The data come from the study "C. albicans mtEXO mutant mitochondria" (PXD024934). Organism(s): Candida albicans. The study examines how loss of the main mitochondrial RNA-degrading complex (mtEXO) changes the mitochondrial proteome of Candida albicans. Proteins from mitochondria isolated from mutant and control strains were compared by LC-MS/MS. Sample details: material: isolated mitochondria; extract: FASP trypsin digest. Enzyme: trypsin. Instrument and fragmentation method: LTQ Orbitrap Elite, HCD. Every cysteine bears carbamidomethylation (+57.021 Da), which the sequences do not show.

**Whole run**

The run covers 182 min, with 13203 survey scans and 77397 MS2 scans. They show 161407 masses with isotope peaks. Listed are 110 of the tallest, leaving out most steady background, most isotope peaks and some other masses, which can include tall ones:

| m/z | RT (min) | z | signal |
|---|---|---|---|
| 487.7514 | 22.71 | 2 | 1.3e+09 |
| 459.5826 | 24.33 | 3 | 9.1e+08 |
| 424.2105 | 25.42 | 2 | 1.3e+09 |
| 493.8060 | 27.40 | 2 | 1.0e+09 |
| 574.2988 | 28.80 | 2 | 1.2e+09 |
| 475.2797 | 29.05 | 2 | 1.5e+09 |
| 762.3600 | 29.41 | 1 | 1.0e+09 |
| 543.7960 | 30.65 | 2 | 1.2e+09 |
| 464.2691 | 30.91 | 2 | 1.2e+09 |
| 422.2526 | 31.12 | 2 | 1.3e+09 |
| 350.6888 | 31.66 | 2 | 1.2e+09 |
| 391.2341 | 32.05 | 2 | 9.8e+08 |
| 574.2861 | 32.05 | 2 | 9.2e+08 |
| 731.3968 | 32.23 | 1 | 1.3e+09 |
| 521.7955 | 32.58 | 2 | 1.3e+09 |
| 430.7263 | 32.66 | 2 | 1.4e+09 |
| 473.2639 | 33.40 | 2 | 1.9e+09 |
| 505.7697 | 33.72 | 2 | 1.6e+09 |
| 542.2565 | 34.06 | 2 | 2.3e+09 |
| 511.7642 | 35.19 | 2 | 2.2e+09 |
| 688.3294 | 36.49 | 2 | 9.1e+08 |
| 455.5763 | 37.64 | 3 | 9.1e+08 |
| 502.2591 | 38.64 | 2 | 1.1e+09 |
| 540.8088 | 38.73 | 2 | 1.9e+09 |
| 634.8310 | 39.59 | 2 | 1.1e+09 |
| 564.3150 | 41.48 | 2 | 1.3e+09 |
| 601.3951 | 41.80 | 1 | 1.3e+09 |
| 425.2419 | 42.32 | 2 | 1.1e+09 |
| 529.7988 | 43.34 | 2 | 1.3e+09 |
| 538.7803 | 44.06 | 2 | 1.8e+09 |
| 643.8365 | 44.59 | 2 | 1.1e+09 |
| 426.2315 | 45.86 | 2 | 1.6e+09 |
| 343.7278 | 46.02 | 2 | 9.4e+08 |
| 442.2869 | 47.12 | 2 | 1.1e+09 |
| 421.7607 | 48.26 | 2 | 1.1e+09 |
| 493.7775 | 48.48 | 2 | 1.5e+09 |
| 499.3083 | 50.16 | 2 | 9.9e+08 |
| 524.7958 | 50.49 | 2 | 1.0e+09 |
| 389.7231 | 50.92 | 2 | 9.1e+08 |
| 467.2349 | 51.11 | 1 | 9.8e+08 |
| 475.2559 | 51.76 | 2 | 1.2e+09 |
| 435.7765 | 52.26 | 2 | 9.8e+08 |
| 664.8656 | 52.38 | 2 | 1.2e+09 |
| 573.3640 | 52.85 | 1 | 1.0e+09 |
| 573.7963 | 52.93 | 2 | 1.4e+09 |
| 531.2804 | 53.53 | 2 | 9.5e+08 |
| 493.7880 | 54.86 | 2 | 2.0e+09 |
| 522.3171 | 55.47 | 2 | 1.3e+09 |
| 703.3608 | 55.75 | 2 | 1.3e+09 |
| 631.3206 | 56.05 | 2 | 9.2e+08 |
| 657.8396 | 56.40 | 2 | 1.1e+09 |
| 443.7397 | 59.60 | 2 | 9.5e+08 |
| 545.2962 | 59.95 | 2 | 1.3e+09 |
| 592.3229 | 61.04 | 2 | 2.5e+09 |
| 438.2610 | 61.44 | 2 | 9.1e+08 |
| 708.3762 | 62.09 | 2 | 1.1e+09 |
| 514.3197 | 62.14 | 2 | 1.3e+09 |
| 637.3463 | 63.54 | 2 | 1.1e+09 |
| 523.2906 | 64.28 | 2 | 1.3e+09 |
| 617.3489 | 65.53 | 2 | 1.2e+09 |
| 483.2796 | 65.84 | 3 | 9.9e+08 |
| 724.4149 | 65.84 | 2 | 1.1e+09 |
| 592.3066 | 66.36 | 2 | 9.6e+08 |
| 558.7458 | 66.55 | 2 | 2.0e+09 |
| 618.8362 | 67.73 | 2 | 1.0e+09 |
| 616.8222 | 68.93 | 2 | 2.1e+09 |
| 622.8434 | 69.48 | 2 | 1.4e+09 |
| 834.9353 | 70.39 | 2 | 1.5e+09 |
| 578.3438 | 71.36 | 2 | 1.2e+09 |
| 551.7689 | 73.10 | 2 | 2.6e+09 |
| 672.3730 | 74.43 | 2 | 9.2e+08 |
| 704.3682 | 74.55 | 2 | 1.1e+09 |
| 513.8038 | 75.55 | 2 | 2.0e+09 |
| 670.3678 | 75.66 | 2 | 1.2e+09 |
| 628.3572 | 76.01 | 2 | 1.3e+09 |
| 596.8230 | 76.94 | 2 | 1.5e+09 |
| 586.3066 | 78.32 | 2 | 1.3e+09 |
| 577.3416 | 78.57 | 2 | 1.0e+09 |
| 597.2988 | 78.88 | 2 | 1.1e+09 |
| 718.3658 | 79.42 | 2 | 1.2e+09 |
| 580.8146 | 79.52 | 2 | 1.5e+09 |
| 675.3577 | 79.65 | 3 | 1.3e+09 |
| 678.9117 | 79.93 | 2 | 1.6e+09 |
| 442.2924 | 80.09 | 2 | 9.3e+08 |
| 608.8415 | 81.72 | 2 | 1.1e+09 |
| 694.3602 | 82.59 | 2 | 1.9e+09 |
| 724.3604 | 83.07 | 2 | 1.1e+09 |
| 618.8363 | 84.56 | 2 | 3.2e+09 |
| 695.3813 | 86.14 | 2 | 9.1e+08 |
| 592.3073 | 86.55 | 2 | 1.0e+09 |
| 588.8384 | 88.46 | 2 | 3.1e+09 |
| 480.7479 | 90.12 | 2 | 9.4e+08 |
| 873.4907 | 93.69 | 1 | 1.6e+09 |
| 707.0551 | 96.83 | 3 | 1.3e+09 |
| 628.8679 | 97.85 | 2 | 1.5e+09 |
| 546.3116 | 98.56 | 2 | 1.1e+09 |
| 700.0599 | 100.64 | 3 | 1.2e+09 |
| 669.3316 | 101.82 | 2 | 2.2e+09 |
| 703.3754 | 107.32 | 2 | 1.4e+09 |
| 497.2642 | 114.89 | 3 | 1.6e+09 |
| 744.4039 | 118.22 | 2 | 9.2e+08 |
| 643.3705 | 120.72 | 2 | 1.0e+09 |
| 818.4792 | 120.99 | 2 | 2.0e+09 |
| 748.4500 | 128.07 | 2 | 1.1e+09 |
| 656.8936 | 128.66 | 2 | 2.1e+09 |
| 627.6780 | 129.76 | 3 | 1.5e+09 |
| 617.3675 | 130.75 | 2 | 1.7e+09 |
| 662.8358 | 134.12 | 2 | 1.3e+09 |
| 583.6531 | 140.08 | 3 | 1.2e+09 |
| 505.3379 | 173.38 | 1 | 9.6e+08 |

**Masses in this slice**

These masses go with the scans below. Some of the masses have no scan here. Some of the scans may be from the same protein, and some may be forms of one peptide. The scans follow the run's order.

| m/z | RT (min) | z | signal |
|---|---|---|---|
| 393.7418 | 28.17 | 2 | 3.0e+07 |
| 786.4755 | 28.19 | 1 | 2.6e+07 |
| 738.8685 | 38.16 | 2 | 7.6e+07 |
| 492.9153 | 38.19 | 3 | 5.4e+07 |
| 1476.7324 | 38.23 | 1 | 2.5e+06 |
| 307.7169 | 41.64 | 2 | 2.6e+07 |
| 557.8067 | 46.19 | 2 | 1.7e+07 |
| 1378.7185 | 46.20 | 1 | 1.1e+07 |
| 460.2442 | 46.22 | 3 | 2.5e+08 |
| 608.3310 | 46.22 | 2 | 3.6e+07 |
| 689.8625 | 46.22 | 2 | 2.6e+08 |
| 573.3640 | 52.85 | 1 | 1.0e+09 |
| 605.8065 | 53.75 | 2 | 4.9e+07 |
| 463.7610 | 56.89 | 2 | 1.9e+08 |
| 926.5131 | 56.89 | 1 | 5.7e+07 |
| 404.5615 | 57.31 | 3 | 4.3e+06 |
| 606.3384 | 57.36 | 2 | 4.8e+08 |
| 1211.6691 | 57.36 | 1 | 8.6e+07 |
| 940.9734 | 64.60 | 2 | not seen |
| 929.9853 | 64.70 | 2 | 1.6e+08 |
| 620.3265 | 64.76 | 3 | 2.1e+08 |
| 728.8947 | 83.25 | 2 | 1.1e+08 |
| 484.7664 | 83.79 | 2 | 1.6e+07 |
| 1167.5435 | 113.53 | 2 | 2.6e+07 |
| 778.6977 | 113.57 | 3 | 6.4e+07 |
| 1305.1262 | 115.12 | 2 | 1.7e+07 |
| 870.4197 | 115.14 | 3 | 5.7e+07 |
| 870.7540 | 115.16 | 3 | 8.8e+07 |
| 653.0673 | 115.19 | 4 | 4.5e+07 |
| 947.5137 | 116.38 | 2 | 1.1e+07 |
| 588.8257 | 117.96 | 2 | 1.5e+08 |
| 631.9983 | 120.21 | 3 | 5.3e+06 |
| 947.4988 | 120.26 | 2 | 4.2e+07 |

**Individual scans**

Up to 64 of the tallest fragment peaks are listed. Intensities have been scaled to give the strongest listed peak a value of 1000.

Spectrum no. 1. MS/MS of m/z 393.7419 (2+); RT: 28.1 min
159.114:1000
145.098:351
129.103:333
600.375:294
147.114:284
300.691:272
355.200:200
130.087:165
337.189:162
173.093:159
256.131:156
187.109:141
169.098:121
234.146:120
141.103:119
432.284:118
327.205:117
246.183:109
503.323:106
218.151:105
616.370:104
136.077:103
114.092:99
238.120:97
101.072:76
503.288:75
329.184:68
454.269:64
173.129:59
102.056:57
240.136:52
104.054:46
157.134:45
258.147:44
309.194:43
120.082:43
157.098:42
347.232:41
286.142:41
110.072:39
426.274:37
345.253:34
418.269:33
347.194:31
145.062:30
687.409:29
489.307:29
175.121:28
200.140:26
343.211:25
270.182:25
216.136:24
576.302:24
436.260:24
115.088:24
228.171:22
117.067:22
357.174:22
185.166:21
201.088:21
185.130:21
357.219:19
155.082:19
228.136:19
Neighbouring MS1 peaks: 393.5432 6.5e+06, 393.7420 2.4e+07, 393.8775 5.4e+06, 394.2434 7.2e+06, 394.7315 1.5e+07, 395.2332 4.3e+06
ID: SVPASVVK (prob. 0.99)
Annotated peaks: 129.103 [y1-H2O], 130.087 [y1-NH3], 147.114 [y1], 159.114 [a2], 169.098 [b2-H2O], 187.109 [b2], 228.171 [y2-H2O], 238.120 [int(PAS-H2O)], 240.136 [int(ASV-H2O)], 246.183 [y2], 256.131 [int(PAS)], 258.147 [int(ASV)], 300.691 [y6^2+], 327.205 [a4], 337.189 [b4-H2O], 345.253 [y3], 355.200 [b4], 432.284 [y4], 454.269 [int(PASVV)], 503.323 [y5], 600.375 [y6]
Probable co-eluting peptide: TALGVEAK, 2+, precursor 394.73. Ions: 173.093 [b2], 218.151 [y2], 347.194 [y3], 503.288 [y5], 616.370 [y6], 687.409 [y7]

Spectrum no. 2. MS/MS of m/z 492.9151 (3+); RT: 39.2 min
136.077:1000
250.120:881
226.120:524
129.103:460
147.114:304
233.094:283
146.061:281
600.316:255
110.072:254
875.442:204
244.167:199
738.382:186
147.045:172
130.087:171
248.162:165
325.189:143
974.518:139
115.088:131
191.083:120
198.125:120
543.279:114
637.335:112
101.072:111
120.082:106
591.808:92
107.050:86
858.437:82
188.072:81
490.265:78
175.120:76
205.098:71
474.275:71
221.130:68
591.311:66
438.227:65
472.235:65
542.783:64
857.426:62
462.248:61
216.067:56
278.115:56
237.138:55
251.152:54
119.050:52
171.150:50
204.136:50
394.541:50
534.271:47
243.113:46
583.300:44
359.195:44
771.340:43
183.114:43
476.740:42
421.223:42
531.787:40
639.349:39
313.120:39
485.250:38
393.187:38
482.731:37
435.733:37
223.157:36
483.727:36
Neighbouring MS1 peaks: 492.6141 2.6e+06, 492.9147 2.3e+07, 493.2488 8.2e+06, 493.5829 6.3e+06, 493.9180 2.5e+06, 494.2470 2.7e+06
ID: NYPQVHTFNQTK (prob. 0.99)
Annotated peaks: 101.072 [imm(Q)], 110.072 [imm(H)], 120.082 [imm(F)], 129.103 [y1-H2O], 130.087 [y1-NH3], 136.077 [imm(Y)], 147.114 [y1], 198.125 [int(PQ-CO)], 226.120 [int(PQ)], 237.138 [int(VH)], 248.162 [y2], 250.120 [a2], 278.115 [b2], 325.189 [int(PQV)], 359.195 [y3-NH3], 438.227 [y7^2+], 462.248 [int(PQVH)], 485.250 [int(VHTF)], 490.265 [y4], 542.783 [y9-H2O^2+], 543.279 [y9-NH3^2+], 591.311 [y10-H2O^2+], 591.808 [y10-NH3^2+], 600.316 [y10^2+], 637.335 [y5], 738.382 [y6], 857.426 [y7-H2O], 875.442 [y7], 974.518 [y8]

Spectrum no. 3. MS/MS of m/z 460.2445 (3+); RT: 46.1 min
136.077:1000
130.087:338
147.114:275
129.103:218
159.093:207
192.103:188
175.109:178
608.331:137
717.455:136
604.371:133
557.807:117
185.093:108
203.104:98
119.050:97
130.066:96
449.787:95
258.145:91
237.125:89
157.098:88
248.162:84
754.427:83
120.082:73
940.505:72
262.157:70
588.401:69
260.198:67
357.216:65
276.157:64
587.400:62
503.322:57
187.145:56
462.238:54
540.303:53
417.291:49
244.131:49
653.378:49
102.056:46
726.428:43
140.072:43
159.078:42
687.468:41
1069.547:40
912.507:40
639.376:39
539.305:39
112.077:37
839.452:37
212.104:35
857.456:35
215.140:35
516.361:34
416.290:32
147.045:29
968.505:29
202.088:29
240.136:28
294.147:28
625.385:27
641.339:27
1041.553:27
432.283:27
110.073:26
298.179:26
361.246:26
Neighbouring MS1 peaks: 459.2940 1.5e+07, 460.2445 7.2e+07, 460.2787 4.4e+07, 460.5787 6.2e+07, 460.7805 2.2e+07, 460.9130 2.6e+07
ID: YTTRPQGIWEK (prob. 0.99)
Annotated peaks: 102.056 [imm(E)], 129.103 [y1-H2O], 130.087 [y1-NH3], 136.077 [imm(Y)], 147.114 [y1], 159.093 [imm(W)], 175.109 [int(TT-CO)], 185.093 [int(TT-H2O)], 203.104 [int(TT)], 237.125 [a2], 258.145 [y2-H2O], 276.157 [y2], 462.238 [y3], 557.807 [y9^2+], 608.331 [y10^2+], 839.452 [y7-H2O], 857.456 [y7]

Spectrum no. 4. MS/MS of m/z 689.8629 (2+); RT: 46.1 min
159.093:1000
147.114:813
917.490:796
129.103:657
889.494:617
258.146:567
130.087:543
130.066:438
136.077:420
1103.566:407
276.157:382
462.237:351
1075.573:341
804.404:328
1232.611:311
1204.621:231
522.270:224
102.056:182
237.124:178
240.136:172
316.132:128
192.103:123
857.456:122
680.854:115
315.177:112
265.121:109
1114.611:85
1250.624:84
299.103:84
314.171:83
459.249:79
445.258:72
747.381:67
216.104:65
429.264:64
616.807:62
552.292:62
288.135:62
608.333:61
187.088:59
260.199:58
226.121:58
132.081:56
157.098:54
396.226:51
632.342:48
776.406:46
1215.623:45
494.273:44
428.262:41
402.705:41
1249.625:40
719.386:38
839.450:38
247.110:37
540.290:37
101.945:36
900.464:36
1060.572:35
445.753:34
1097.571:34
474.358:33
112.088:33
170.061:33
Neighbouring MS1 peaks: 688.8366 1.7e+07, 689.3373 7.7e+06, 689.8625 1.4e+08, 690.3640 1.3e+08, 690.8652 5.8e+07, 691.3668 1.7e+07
Same neutral mass as scan 3, in a different charge state and at about the same time. Recurring here: that scan's y1, y2, y3, y7 and y10^2+.
ID: YTTRPQGIWEK (prob. 0.99)
Annotated peaks: 102.056 [imm(E)], 112.088 [imm(R-NH3)], 129.103 [y1-H2O], 130.087 [y1-NH3], 136.077 [imm(Y)], 147.114 [y1], 159.093 [imm(W)], 226.121 [int(PQ)], 237.124 [a2], 247.110 [b2-H2O], 258.146 [y2-H2O], 265.121 [b2], 276.157 [y2], 288.135 [int(WE-CO)], 316.132 [int(WE)], 396.226 [int(PQGI)], 402.705 [b7^2+], 459.249 [b8^2+], 462.237 [y3], 494.273 [a4], 522.270 [b4], 552.292 [b9^2+], 608.333 [y10^2+], 616.807 [b10^2+], 632.342 [y5], 680.854 [p-H2O^2+], 719.386 [a6], 747.381 [b6], 776.406 [a7], 804.404 [b7], 839.450 [y7-H2O], 857.456 [y7], 889.494 [a8], 900.464 [b8-NH3], 917.490 [b8], 1075.573 [a9], 1097.571 [y9-NH3], 1103.566 [b9], 1114.611 [y9], 1204.621 [a10], 1232.611 [b10]

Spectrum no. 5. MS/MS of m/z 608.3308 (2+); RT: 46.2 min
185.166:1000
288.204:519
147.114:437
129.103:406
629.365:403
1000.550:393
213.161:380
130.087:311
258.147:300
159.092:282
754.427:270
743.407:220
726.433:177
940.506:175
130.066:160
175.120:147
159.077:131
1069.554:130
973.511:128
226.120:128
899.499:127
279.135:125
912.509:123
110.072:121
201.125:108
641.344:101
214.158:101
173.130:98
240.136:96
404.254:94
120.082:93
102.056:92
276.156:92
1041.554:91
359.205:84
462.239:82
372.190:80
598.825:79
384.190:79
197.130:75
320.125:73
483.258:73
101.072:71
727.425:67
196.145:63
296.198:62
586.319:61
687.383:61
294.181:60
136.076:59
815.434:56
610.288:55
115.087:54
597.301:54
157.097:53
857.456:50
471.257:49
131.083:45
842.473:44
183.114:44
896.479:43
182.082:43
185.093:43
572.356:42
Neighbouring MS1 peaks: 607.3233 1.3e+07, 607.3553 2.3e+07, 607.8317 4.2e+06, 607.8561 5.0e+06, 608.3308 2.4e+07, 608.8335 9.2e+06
Compared with scan 4, the neutral mass is about 163.06 Da lighter. The two peak together, so the shorter may have broken off the longer in the ion source. Recurring here: scan 4's y1, y2, y3 and y7. Shifted by that mass: that scan's b4 to 359.205 (b3 here), b7 to 641.344 (b6 here), b8 to 754.427 (b7 here), b9 to 940.506 (b8 here), b10 to 1069.554 (b9 here).
ID: TTRPQGIWEK (prob. 0.99)
Annotated peaks: 101.072 [imm(Q)], 102.056 [imm(E)], 129.103 [y1-H2O], 130.087 [y1-NH3], 147.114 [y1], 159.092 [imm(W)], 185.093 [b2-H2O], 258.147 [y2-H2O], 276.156 [y2], 359.205 [b3], 372.190 [y6-NH3^2+], 462.239 [y3], 641.344 [b6], 726.433 [a7], 754.427 [b7], 857.456 [y7], 912.509 [a8], 940.506 [b8], 1041.554 [a9], 1069.554 [b9]

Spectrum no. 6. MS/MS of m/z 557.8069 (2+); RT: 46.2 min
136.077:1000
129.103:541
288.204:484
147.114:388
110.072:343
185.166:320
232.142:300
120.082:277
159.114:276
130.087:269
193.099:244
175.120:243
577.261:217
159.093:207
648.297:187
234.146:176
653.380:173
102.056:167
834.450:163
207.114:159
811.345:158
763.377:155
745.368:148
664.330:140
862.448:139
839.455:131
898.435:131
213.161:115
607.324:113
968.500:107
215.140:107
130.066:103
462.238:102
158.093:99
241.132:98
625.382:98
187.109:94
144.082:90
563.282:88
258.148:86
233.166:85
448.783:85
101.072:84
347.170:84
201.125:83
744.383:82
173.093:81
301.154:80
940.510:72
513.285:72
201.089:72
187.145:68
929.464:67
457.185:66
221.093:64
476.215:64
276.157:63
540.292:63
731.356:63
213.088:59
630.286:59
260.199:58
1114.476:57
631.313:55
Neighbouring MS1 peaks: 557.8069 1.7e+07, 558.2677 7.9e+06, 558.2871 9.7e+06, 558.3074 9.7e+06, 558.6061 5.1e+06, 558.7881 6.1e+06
Relative to scan 5, the neutral mass is about 101.05 Da lighter. The two peak together, so the shorter may have broken off the longer in the ion source. Shared peaks include scan 5's y1, y2 and y3. Shifted by that mass: scan 5's b6 to 540.292 (b5 here), b7 to 653.380 (b6 here), b8 to 839.455 (b7 here), b9 to 968.500 (b8 here).
ID: TRPQGIWEK (prob. 0.98)
Annotated peaks: 101.072 [imm(Q)], 102.056 [imm(E)], 129.103 [y1-H2O], 130.087 [y1-NH3], 147.114 [y1], 159.093 [imm(W)], 241.132 [b2-NH3], 258.148 [y2-H2O], 276.157 [y2], 462.238 [y3], 540.292 [b5], 625.382 [a6], 653.380 [b6], 839.455 [b7], 940.510 [a8], 968.500 [b8]

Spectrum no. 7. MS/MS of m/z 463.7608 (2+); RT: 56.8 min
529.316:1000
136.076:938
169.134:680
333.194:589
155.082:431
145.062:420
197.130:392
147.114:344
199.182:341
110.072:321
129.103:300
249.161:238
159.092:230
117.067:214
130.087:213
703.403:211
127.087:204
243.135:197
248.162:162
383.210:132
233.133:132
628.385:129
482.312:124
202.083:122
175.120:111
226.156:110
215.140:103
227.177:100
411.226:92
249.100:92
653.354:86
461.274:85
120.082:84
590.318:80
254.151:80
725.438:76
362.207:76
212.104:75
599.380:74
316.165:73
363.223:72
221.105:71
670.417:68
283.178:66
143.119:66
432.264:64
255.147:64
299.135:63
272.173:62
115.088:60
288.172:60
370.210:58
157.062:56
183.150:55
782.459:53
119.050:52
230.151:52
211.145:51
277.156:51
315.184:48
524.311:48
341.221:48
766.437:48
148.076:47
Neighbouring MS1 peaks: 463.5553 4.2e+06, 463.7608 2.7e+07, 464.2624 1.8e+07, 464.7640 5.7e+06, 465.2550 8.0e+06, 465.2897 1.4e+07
ID: SGGPVPVWK (prob. 0.99)
Annotated peaks: 117.067 [a2], 129.103 [y1-H2O], 130.087 [y1-NH3], 145.062 [b2], 147.114 [y1], 159.092 [imm(W)], 202.083 [b3], 212.104 [int(GGP)], 254.151 [int(GPV)], 299.135 [b4], 315.184 [y2-H2O], 316.165 [y2-NH3], 333.194 [y2], 363.223 [y6^2+], 383.210 [int(PVW)], 432.264 [y3], 529.316 [y4], 628.385 [y5], 725.438 [y6], 782.459 [y7]

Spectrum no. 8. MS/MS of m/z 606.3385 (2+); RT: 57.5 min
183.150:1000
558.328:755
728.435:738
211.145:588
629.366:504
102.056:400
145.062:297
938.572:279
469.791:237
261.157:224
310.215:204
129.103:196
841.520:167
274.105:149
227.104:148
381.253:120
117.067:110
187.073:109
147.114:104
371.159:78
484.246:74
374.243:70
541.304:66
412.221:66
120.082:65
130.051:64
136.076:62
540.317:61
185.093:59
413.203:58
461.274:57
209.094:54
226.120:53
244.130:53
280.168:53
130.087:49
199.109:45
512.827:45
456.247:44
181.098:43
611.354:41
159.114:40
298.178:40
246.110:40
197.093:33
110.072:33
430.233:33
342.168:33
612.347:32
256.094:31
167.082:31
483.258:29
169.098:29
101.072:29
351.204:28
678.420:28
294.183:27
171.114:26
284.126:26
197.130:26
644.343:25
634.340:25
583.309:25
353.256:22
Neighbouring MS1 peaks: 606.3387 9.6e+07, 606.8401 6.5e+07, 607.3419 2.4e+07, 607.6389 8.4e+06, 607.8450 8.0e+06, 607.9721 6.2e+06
ID: SGEPIVAPSLNK (prob. 0.99)
Annotated peaks: 102.056 [imm(E)], 117.067 [a2], 129.103 [y1-H2O], 130.087 [y1-NH3], 145.062 [b2], 147.114 [y1], 167.082 [int(PS-H2O)], 169.098 [int(AP)], 171.114 [int(VA)], 183.150 [int(PI-CO)], 185.093 [int(PS)], 187.073 [int(GE)], 199.109 [int(EP-CO)], 209.094 [int(EP-H2O)], 211.145 [int(PI)], 227.104 [int(EP)], 244.130 [y2-NH3], 246.110 [a3], 256.094 [b3-H2O], 261.157 [y2], 274.105 [b3], 280.168 [int(PSL-H2O)], 284.126 [int(GEP)], 298.178 [int(PSL)], 310.215 [int(PIV)], 371.159 [b4], 374.243 [y3], 381.253 [int(PIVA)], 412.221 [int(PSLN)], 456.247 [a5], 461.274 [y4], 469.791 [y9^2+], 484.246 [b5], 540.317 [y5-H2O], 541.304 [y5-NH3], 558.328 [y5], 583.309 [b6], 611.354 [y6-H2O], 629.366 [y6], 728.435 [y7], 841.520 [y8], 938.572 [y9]

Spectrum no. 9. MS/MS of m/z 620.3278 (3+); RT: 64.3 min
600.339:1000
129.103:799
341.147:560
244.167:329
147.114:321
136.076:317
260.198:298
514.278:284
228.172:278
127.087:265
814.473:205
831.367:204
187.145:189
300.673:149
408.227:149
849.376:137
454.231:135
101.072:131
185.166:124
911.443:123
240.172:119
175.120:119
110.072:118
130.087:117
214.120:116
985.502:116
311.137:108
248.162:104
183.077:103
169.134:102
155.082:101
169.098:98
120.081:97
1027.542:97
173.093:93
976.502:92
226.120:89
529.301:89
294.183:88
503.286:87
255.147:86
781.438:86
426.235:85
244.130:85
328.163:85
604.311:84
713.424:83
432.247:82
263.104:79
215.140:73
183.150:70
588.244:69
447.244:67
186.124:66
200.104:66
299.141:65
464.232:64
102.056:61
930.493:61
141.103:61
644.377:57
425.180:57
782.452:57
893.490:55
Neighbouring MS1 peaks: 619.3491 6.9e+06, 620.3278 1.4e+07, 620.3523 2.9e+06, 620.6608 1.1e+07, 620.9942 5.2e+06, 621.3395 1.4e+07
ID: EAQNYKDPVTIPAGDIK (prob. 0.99)
Annotated peaks: 101.072 [imm(Q)], 102.056 [a1], 129.103 [y1-H2O], 130.087 [y1-NH3], 136.076 [imm(Y)], 147.114 [y1], 173.093 [a2], 183.077 [b2-H2O], 226.120 [int(PAG)], 260.198 [y2], 300.673 [y6^2+], 311.137 [b3-H2O], 341.147 [int(PAGD)], 425.180 [b4-H2O], 432.247 [y4], 454.231 [int(PAGDI)], 503.286 [y5], 588.244 [b5-H2O], 600.339 [y6], 713.424 [y7], 814.473 [y8], 831.367 [b7-H2O], 849.376 [b7]

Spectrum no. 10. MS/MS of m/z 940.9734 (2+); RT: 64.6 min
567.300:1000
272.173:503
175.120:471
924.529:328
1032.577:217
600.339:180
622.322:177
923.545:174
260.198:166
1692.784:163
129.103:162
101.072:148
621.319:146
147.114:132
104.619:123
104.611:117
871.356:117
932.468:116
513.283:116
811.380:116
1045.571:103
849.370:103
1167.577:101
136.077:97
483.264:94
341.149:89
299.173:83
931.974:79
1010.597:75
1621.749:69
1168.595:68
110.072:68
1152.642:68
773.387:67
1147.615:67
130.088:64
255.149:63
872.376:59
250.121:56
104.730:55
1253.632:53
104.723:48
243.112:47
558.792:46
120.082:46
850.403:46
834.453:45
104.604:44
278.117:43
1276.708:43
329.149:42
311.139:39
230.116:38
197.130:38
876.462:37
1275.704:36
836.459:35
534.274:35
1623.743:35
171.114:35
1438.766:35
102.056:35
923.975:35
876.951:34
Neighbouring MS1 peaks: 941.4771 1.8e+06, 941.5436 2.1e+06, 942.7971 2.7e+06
Against scan 9, this peptide measures about 21.97 Da heavier. The peaks in common include scan 9's b7, y1 and y2. Shifted by that mass: scan 9's y6 to 622.322, y8 to 836.459.
ID: EAQNYKDPVTIPAGDIK, carrying a sodium ion in place of a proton (+21.982 Da) at an undetermined site (prob. 0.90)
Annotated peaks: 101.072 [imm(Q)], 102.056 [a1], 129.103 [y1-H2O], 130.088 [y1-NH3], 136.077 [imm(Y)], 147.114 [y1], 260.198 [y2], 311.139 [b3-H2O], 329.149 [b3], 534.274 [int(QNYK)], 621.319 [b11-H2O^2+], 622.322 [y6], 811.380 [b15^2+], 836.459 [y8], 849.370 [b7], 876.462 [y16^2+], 931.974 [p-H2O^2+], 932.468 [p-NH3^2+], 1032.577 [y10], 1147.615 [y11], 1275.704 [y12], 1276.708 [y12 isotope], 1438.766 [y13], 1621.749 [b15]

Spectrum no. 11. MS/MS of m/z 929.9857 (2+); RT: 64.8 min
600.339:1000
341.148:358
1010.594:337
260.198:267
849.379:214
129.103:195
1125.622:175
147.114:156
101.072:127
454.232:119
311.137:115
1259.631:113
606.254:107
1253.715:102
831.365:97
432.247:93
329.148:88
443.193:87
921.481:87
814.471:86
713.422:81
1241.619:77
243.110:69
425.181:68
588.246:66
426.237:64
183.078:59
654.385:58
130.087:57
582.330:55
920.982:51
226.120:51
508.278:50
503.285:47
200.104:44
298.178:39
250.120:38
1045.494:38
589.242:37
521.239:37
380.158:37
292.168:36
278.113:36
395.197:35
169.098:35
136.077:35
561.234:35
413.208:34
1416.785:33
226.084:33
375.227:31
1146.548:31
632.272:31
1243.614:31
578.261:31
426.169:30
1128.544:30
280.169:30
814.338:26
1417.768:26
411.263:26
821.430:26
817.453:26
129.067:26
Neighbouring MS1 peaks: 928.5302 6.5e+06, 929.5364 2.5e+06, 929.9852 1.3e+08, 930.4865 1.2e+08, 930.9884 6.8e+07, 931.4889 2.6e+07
Same neutral mass as scan 9, in a different charge state and at about the same time. The peaks in common include that scan's b7, y1, y2, y4, y5, y6, y7 and y8.
ID: EAQNYKDPVTIPAGDIK (prob. 0.99)
Annotated peaks: 101.072 [imm(Q)], 129.067 [int(AG)], 129.103 [y1-H2O], 130.087 [y1-NH3], 136.077 [imm(Y)], 147.114 [y1], 169.098 [int(PA)], 183.078 [b2-H2O], 200.104 [int(AQ)], 226.120 [int(PAG)], 243.110 [int(QN)], 250.120 [int(NY-CO)], 260.198 [y2], 278.113 [int(NY)], 280.169 [int(PVT-H2O)], 292.168 [int(YK)], 298.178 [int(PVT)], 311.137 [b3-H2O], 329.148 [b3], 341.148 [int(PAGD)], 375.227 [y3], 411.263 [int(PVTI)], 413.208 [int(DPVT)], 425.181 [b4-H2O], 426.169 [b4-NH3], 432.247 [y4], 443.193 [b4], 454.232 [int(PAGDI)], 503.285 [y5], 521.239 [int(NYKD)], 578.261 [a5], 582.330 [y6-H2O], 588.246 [b5-H2O], 600.339 [y6], 606.254 [b5], 713.422 [y7], 814.471 [y8], 821.430 [y15-NH3^2+], 831.365 [b7-H2O], 849.379 [b7], 920.982 [p-H2O^2+], 921.481 [p-NH3^2+], 1010.594 [y10], 1045.494 [b9], 1125.622 [y11], 1128.544 [b10-H2O], 1146.548 [b10], 1241.619 [b11-H2O], 1253.715 [y12], 1259.631 [b11], 1416.785 [y13]

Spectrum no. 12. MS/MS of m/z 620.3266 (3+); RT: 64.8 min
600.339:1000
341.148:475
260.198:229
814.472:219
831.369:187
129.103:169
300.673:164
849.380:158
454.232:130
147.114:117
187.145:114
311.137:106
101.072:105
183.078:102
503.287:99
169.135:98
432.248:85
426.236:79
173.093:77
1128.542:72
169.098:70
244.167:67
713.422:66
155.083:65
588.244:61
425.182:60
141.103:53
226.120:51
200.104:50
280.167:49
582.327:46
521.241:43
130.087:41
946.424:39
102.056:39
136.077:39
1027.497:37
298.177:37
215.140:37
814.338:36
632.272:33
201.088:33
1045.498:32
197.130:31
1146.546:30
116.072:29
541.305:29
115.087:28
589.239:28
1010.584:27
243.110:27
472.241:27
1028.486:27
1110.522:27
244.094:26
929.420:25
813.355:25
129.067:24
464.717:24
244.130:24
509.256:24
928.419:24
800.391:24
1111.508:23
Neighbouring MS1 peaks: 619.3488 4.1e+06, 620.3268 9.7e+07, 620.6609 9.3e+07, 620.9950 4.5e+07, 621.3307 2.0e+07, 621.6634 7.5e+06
Same neutral mass as scan 11, in a different charge state and at about the same time. Shared peaks include that scan's b10, y1, y2, y4, y5, y6, y7 and y8.
ID: EAQNYKDPVTIPAGDIK (prob. 0.99)
Annotated peaks: 101.072 [imm(Q)], 102.056 [a1], 129.067 [int(AG)], 129.103 [y1-H2O], 130.087 [y1-NH3], 136.077 [imm(Y)], 141.103 [int(PA-CO)], 147.114 [y1], 169.098 [int(PA)], 169.135 [int(PV-CO)], 173.093 [a2], 183.078 [b2-H2O], 187.145 [int(TI-CO)], 197.130 [int(PV)], 200.104 [int(AQ)], 201.088 [b2], 215.140 [int(TI)], 226.120 [int(PAG)], 243.110 [int(QN)], 244.094 [int(AGD)], 244.130 [int(KD)], 260.198 [y2], 280.167 [int(PVT-H2O)], 298.177 [int(PVT)], 300.673 [y6^2+], 311.137 [b3-H2O], 341.148 [int(PAGD)], 425.182 [b4-H2O], 432.248 [y4], 454.232 [int(PAGDI)], 464.717 [b8-H2O^2+], 503.287 [y5], 521.241 [int(NYKD)], 582.327 [y6-H2O], 588.244 [b5-H2O], 600.339 [y6], 713.422 [y7], 800.391 [b15^2+], 814.472 [y8], 831.369 [b7-H2O], 849.380 [b7], 928.419 [b8-H2O], 929.420 [b8-H2O isotope], 946.424 [b8], 1027.497 [b9-H2O], 1045.498 [b9], 1128.542 [b10-H2O], 1146.546 [b10]

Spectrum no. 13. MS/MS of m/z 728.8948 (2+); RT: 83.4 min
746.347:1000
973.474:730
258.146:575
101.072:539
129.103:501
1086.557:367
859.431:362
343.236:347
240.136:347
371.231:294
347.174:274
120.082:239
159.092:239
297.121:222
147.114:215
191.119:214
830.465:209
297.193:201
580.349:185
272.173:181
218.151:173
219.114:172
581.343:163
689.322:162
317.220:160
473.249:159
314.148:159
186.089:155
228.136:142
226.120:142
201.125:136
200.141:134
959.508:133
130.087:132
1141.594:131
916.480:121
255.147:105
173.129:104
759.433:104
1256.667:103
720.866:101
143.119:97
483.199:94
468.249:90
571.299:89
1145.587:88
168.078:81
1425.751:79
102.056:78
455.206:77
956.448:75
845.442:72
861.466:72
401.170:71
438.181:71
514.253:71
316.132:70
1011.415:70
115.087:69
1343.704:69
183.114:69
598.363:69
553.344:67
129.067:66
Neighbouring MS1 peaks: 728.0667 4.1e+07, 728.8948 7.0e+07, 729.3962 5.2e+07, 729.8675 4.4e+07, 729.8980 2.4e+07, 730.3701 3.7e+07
ID: ISGLLNLGSESNPR (prob. 0.99)
Annotated peaks: 102.056 [imm(E)], 173.129 [a2], 183.114 [b2-H2O], 200.141 [int(LN-CO)], 201.125 [b2], 228.136 [int(LN)], 240.136 [b3-H2O], 255.147 [y2-NH3], 258.146 [b3], 272.173 [y2], 343.236 [a4], 371.231 [b4], 473.249 [y4], 580.349 [b6-H2O], 598.363 [b6], 689.322 [y6], 746.347 [y7], 859.431 [y8], 956.448 [y9-NH3], 973.474 [y9], 1086.557 [y10], 1256.667 [y12], 1343.704 [y13]
Probable co-eluting peptide: QGQWEAAEEIVAK, 2+, precursor 729.87. Ions: 147.114 [y1], 186.089 [b2], 218.151 [y2], 314.148 [b3], 317.220 [y3], 759.433 [y7], 830.465 [y8], 959.508 [y9], 1145.587 [y10]

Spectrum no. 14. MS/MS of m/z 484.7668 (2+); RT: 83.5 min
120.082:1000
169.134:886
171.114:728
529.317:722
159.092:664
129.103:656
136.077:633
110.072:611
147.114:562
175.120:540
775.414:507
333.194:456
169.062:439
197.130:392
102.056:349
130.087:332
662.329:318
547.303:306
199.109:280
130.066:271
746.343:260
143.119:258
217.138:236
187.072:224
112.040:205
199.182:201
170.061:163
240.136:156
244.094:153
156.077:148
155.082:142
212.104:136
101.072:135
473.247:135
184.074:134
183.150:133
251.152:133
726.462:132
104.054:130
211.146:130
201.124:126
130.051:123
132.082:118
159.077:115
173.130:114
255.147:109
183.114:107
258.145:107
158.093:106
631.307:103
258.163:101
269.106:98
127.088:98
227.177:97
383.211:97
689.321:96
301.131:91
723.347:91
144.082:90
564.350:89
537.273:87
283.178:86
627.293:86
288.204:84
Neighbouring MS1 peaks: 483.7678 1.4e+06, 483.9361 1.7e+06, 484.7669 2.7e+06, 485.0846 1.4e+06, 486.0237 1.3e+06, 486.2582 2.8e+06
Against scan 7, this peptide measures about 42.01 Da heavier. Recurring here: that scan's y1, y2 and y4. Moved by the same mass: scan 7's b2 to 187.072, b3 to 244.094.
ID: [+42.0106]-SGGPVPVWK (prob. 0.99)
Annotated peaks: 102.056 [a1], 129.103 [y1-H2O], 130.051 [b1], 130.087 [y1-NH3], 147.114 [y1], 159.077 [a2], 159.092 [imm(W)], 169.062 [b2-H2O], 187.072 [b2], 212.104 [int(GGP)], 244.094 [b3], 333.194 [y2], 383.211 [int(PVW)], 529.317 [y4], 537.273 [b6]

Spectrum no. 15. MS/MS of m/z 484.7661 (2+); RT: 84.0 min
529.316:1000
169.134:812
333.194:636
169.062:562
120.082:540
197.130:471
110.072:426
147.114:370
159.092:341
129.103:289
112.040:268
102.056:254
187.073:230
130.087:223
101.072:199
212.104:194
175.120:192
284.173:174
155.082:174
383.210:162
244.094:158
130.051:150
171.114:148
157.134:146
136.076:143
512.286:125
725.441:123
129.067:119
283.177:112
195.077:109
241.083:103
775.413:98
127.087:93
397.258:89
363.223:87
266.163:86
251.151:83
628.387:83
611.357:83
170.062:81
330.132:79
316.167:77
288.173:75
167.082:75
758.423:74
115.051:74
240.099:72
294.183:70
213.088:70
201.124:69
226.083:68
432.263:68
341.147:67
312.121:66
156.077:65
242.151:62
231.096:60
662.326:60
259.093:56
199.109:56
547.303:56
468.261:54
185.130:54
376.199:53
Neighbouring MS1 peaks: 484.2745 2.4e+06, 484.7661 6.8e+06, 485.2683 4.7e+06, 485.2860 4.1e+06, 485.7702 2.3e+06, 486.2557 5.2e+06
The same precursor as scan 14. Recurring here: scan 14's b1, b2, b3, y1, y2 and y4.
ID: [+42.0106]-SGGPVPVWK (prob. 0.99)
Annotated peaks: 102.056 [a1], 115.051 [int(GG)], 127.087 [int(GP-CO)], 129.103 [y1-H2O], 130.051 [b1], 130.087 [y1-NH3], 147.114 [y1], 155.082 [int(GP)], 159.092 [imm(W)], 169.062 [b2-H2O], 169.134 [int(PV-CO)], 187.073 [b2], 197.130 [int(PV)], 212.104 [int(GGP)], 226.083 [b3-H2O], 244.094 [b3], 294.183 [int(PVP)], 316.167 [y2-NH3], 333.194 [y2], 341.147 [b4], 363.223 [y6^2+], 383.210 [int(PVW)], 432.263 [y3], 512.286 [y4-NH3], 529.316 [y4], 611.357 [y5-NH3], 628.387 [y5], 725.441 [y6]

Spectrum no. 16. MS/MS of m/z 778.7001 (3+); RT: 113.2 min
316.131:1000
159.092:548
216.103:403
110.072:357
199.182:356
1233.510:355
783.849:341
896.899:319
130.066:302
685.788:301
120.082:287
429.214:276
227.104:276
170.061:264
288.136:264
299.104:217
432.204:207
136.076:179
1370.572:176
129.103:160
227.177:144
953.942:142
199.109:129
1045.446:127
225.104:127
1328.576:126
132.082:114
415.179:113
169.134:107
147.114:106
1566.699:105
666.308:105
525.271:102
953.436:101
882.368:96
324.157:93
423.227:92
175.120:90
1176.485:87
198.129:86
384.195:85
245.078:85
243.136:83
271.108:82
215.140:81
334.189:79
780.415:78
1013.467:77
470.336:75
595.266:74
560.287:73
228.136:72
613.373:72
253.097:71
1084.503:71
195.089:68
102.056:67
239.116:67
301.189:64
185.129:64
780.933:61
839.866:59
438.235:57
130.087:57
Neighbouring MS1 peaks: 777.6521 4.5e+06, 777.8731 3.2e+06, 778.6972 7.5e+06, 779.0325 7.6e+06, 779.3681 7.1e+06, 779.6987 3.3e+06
ID: WEILPEPVHGMYSEAYPCR (prob. 0.99)
Annotated peaks: 102.056 [imm(E)], 110.072 [imm(H)], 136.076 [imm(Y)], 159.092 [imm(W)], 175.120 [y1], 195.089 [int(HG)], 199.109 [int(PE-CO)], 199.182 [int(IL-CO)], 215.140 [int(EI-CO)], 227.104 [int(PE)], 227.177 [int(IL)], 243.136 [int(EI)], 288.136 [a2], 316.131 [b2], 324.157 [int(PEP)], 334.189 [int(PVH)], 415.179 [y3-NH3], 423.227 [int(PEPV)], 429.214 [b3], 432.204 [y3], 560.287 [int(PEPVH)], 595.266 [y4], 666.308 [y5], 685.788 [y11^2+], 783.849 [y13^2+], 839.866 [y14-NH3^2+], 896.899 [y15^2+], 953.436 [y16^2+], 953.942 [y16^2+ isotope], 1045.446 [y8], 1176.485 [y9], 1233.510 [y10], 1370.572 [y11], 1566.699 [y13]

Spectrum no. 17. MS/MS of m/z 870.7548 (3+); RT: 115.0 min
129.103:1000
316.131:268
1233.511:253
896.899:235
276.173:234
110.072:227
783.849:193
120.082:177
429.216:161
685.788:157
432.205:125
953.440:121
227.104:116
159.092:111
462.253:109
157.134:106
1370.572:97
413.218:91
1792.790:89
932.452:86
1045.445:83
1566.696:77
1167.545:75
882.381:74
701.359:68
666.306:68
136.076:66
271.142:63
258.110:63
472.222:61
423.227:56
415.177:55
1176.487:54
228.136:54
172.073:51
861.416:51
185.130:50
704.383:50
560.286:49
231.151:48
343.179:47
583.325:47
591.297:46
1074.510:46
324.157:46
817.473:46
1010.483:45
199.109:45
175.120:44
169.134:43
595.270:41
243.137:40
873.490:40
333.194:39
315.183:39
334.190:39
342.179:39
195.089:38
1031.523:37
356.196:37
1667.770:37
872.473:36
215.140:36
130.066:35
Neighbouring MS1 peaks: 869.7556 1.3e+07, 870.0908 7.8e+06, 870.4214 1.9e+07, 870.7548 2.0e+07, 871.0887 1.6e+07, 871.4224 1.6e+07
ID: FKWEILPEPVHGMYSEAYPCR isolated at M+1 (prob. 0.99)
Annotated peaks: 110.072 [imm(H)], 120.082 [imm(F)], 136.076 [imm(Y)], 159.092 [imm(W)], 175.120 [y1], 195.089 [int(HG)], 199.109 [int(PE-CO)], 215.140 [int(EI-CO)], 227.104 [int(PE)], 243.137 [int(EI)], 276.173 [b2], 315.183 [int(KW)], 316.131 [int(WE)], 324.157 [int(PEP)], 334.190 [int(PVH)], 415.177 [y3-NH3], 423.227 [int(PEPV)], 429.216 [int(WEI)], 432.205 [y3], 462.253 [b3], 560.286 [int(PEPVH)], 591.297 [b4], 595.270 [y4], 666.306 [y5], 685.788 [y11^2+], 704.383 [b5], 783.849 [y13^2+], 817.473 [b6], 882.381 [y7], 896.899 [y15^2+], 953.440 [y16^2+], 1045.445 [y8], 1074.510 [y18^2+], 1167.545 [y19^2+], 1176.487 [y9], 1233.511 [y10], 1370.572 [y11], 1566.696 [y13], 1792.790 [y15]

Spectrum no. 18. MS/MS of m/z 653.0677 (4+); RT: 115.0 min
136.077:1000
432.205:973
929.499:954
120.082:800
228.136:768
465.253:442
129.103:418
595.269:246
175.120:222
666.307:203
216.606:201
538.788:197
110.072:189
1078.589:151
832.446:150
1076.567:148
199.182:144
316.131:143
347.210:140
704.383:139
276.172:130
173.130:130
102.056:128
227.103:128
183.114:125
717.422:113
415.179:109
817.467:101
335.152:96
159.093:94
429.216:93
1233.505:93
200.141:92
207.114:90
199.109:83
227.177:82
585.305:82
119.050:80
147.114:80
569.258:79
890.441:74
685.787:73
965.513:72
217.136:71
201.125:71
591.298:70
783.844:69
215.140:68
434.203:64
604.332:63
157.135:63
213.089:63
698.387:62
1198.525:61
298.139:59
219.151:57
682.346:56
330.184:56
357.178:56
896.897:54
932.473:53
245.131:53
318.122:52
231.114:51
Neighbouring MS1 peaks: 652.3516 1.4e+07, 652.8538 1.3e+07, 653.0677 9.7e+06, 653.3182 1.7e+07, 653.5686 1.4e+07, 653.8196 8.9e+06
Against scan 16, the neutral mass is about 275.16 Da heavier. The peaks in common include that scan's y1, y3, y4, y5, y10, y11^2+, y13^2+ and y15^2+. Moved by the same mass: that scan's b2 to 591.298 (b4 here), b3 to 704.383 (b5 here).
ID: FKWEILPEPVHGMYSEAYPCR (prob. 0.99)
Annotated peaks: 102.056 [imm(E)], 110.072 [imm(H)], 120.082 [imm(F)], 136.077 [imm(Y)], 159.093 [imm(W)], 175.120 [y1], 199.109 [int(PE-CO)], 199.182 [int(IL-CO)], 216.606 [y3^2+], 227.103 [int(PE)], 227.177 [int(IL)], 276.172 [b2], 298.139 [y4^2+], 316.131 [int(WE)], 318.122 [y2-NH3], 335.152 [y2], 415.179 [y3-NH3], 429.216 [int(WEI)], 432.205 [y3], 591.298 [b4], 595.269 [y4], 666.307 [y5], 685.787 [y11^2+], 704.383 [b5], 783.844 [y13^2+], 817.467 [b6], 896.897 [y15^2+], 1233.505 [y10]

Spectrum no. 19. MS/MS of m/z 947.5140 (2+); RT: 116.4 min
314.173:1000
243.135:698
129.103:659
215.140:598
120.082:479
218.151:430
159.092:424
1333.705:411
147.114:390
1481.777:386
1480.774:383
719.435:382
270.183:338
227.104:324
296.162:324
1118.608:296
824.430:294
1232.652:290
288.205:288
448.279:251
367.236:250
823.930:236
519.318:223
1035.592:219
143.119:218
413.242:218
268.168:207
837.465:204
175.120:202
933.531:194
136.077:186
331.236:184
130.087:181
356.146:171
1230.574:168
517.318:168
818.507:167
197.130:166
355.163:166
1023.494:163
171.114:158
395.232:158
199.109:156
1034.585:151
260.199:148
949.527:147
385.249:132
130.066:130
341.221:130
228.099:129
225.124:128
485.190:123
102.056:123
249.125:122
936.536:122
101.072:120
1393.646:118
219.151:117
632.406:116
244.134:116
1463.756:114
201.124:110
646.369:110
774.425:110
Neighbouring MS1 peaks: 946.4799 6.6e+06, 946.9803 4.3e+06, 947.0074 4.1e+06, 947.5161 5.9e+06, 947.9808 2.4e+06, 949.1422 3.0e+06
ID: ELAVFTNGQDVSLASTLK isolated at M+1 (prob. 0.99)
Annotated peaks: 101.072 [imm(Q)], 102.056 [a1], 120.082 [imm(F)], 129.103 [y1-H2O], 130.087 [y1-NH3], 143.119 [int(AV-CO)], 147.114 [y1], 171.114 [int(AV)], 201.124 [int(SL)], 215.140 [a2], 225.124 [b2-H2O], 243.135 [b2], 249.125 [int(FT)], 260.199 [y2], 296.162 [b3-H2O], 314.173 [b3], 385.249 [a4], 395.232 [b4-H2O], 413.242 [b4], 448.279 [y4], 519.318 [y5], 632.406 [y6], 719.435 [y7], 818.507 [y8], 933.531 [y9], 1118.608 [y11], 1232.652 [y12], 1333.705 [y13], 1463.756 [y14-NH3], 1480.774 [y14], 1481.777 [y14 isotope]

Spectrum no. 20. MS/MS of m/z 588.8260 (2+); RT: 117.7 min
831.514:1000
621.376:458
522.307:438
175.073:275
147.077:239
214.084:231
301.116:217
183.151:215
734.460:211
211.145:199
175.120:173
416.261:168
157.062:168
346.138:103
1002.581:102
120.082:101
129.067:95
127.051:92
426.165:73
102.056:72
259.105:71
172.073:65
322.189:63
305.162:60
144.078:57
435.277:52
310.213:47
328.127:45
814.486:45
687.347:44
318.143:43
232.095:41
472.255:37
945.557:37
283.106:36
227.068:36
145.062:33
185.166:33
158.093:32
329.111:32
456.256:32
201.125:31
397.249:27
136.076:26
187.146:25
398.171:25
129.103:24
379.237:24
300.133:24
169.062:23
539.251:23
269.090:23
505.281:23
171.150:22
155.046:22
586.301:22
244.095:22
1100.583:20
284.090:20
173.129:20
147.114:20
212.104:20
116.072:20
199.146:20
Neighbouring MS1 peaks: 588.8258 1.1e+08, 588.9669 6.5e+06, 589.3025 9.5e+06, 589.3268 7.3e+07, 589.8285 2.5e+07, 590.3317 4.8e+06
ID: SSGNPLVSLFR (prob. 0.99)
Annotated peaks: 120.082 [imm(F)], 127.051 [int(SG-H2O)], 144.078 [int(GN-CO)], 145.062 [int(SG)], 147.077 [a2], 157.062 [b2-H2O], 158.093 [y1-NH3], 172.073 [int(GN)], 173.129 [int(SL-CO)], 175.073 [b2], 175.120 [y1], 183.151 [int(PL-CO)], 201.125 [int(SL)], 211.145 [int(PL)], 212.104 [int(NP)], 214.084 [b3-H2O], 232.095 [b3], 259.105 [int(SGN)], 305.162 [y2-NH3], 310.213 [int(PLV)], 318.143 [a4], 322.189 [y2], 328.127 [b4-H2O], 329.111 [b4-NH3], 346.138 [b4], 397.249 [int(PLVS)], 416.261 [y7^2+], 426.165 [b5-NH3], 435.277 [y3], 505.281 [y4-NH3], 522.307 [y4], 539.251 [b6-NH3], 621.376 [y5], 734.460 [y6], 814.486 [y7-NH3], 831.514 [y7], 945.557 [y8], 1002.581 [y9]

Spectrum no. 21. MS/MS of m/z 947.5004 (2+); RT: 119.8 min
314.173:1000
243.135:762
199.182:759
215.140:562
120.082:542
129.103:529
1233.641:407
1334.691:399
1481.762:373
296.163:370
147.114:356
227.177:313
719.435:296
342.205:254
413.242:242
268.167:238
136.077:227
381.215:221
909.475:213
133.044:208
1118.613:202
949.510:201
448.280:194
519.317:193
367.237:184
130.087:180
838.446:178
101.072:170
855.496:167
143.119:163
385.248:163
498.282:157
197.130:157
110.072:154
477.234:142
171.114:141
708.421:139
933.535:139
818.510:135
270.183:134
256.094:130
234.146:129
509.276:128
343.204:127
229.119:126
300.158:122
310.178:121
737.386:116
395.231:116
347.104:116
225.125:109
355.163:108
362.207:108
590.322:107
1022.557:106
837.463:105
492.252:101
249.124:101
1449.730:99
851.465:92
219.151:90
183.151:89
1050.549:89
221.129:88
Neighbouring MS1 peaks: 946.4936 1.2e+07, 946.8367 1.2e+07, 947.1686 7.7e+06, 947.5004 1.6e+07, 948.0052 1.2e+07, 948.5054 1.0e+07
ID: ELAVFTN[+0.9840]GQDVSLASTLK (prob. 0.99)
Annotated peaks: 101.072 [imm(Q)], 120.082 [imm(F)], 129.103 [y1-H2O], 130.087 [y1-NH3], 143.119 [int(AV-CO)], 147.114 [y1], 171.114 [int(AV)], 215.140 [a2], 221.129 [int(FT-CO)], 225.125 [b2-H2O], 243.135 [b2], 249.124 [int(FT)], 296.163 [b3-H2O], 314.173 [b3], 385.248 [a4], 395.231 [b4-H2O], 413.242 [b4], 448.280 [y4], 519.317 [y5], 719.435 [y7], 818.510 [y8], 933.535 [y9], 1118.613 [y11], 1233.641 [y12], 1334.691 [y13], 1481.762 [y14]

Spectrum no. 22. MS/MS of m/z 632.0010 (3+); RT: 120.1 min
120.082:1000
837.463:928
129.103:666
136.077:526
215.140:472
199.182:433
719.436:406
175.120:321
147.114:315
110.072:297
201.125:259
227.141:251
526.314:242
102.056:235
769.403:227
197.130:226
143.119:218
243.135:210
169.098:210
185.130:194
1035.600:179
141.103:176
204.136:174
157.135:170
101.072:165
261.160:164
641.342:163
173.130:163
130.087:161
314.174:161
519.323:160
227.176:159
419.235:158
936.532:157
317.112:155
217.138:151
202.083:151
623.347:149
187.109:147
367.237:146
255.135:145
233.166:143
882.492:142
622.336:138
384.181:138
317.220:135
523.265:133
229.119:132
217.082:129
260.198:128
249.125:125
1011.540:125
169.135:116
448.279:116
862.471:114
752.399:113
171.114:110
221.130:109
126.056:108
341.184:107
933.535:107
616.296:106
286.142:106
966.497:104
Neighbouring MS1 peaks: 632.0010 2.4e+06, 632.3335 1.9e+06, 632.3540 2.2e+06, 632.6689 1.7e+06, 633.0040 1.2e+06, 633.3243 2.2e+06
The same neutral mass as scan 21, at another charge and at about the same time. The peaks in common include that scan's b2, b3, y1, y4, y5, y7 and y9.
ID: ELAVFTN[+0.9840]GQDVSLASTLK (prob. 0.85)
Annotated peaks: 101.072 [imm(Q)], 102.056 [a1], 120.082 [imm(F)], 129.103 [y1-H2O], 130.087 [y1-NH3], 147.114 [y1], 215.140 [a2], 243.135 [b2], 260.198 [y2], 314.174 [b3], 419.235 [int(AVFT)], 448.279 [y4], 519.323 [y5], 719.436 [y7], 933.535 [y9]

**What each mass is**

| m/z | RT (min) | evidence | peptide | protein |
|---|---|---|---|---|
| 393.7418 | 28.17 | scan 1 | SVPASVVK | NUO2 |
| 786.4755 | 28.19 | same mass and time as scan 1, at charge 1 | SVPASVVK | NUO2 |
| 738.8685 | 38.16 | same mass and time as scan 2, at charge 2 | NYPQVHTFNQTK | NUO2 |
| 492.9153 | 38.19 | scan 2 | NYPQVHTFNQTK | NUO2 |
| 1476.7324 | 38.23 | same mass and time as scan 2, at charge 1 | NYPQVHTFNQTK | NUO2 |
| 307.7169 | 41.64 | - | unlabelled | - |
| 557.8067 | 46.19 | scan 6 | TRPQGIWEK | NUO2 |
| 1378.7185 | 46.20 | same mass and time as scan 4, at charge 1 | YTTRPQGIWEK | NUO2 |
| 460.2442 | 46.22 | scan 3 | YTTRPQGIWEK | NUO2 |
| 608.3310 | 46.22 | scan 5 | TTRPQGIWEK | NUO2 |
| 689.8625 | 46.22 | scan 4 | YTTRPQGIWEK | NUO2 |
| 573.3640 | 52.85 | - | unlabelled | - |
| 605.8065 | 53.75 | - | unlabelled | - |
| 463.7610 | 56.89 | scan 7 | SGGPVPVWK | NUO2 |
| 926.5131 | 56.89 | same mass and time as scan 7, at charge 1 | SGGPVPVWK | NUO2 |
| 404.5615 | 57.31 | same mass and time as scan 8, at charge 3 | SGEPIVAPSLNK | NUO2 |
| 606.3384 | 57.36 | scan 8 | SGEPIVAPSLNK | NUO2 |
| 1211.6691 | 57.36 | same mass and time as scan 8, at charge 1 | SGEPIVAPSLNK | NUO2 |
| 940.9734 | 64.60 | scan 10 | EAQNYKDPVTIPAGDIK plus a sodium ion in place of a proton (+21.982 Da), site not determined | NUO2 |
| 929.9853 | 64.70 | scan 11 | EAQNYKDPVTIPAGDIK | NUO2 |
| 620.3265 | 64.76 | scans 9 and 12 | EAQNYKDPVTIPAGDIK | NUO2 |
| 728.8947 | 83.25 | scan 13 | ISGLLNLGSESNPR | NUO2 |
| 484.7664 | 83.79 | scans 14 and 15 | [+42.0106]-SGGPVPVWK | NUO2 |
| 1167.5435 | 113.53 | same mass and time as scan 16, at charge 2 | WEILPEPVHGMYSEAYPCR | NUO2 |
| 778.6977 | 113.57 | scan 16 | WEILPEPVHGMYSEAYPCR | NUO2 |
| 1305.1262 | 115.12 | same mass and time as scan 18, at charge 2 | FKWEILPEPVHGMYSEAYPCR | NUO2 |
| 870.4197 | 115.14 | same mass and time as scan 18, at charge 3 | FKWEILPEPVHGMYSEAYPCR | NUO2 |
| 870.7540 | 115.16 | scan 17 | FKWEILPEPVHGMYSEAYPCR isolated at M+1 | NUO2 |
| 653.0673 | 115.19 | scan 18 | FKWEILPEPVHGMYSEAYPCR | NUO2 |
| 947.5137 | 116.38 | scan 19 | ELAVFTNGQDVSLASTLK isolated at M+1 | NUO2 |
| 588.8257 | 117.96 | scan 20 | SSGNPLVSLFR | NUO2 |
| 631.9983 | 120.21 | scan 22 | ELAVFTN[+0.9840]GQDVSLASTLK | NUO2 |
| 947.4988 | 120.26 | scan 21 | ELAVFTN[+0.9840]GQDVSLASTLK | NUO2 |

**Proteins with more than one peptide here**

- Scans 1, 2, 3, 4, 5, 6, 7, 8, 9, 10, 11, 12, 13, 14, 15, 16, 17, 18, 19, 20, 21 and 22: 13 peptides of NADH-ubiquinone oxidoreductase subunit NUO2 (NUO2, Q5AEI1). These scans cover residues 2-10, 12-22, 34-44, 54-70, 82-107, 117-142 and 149-181 of its 194 residues.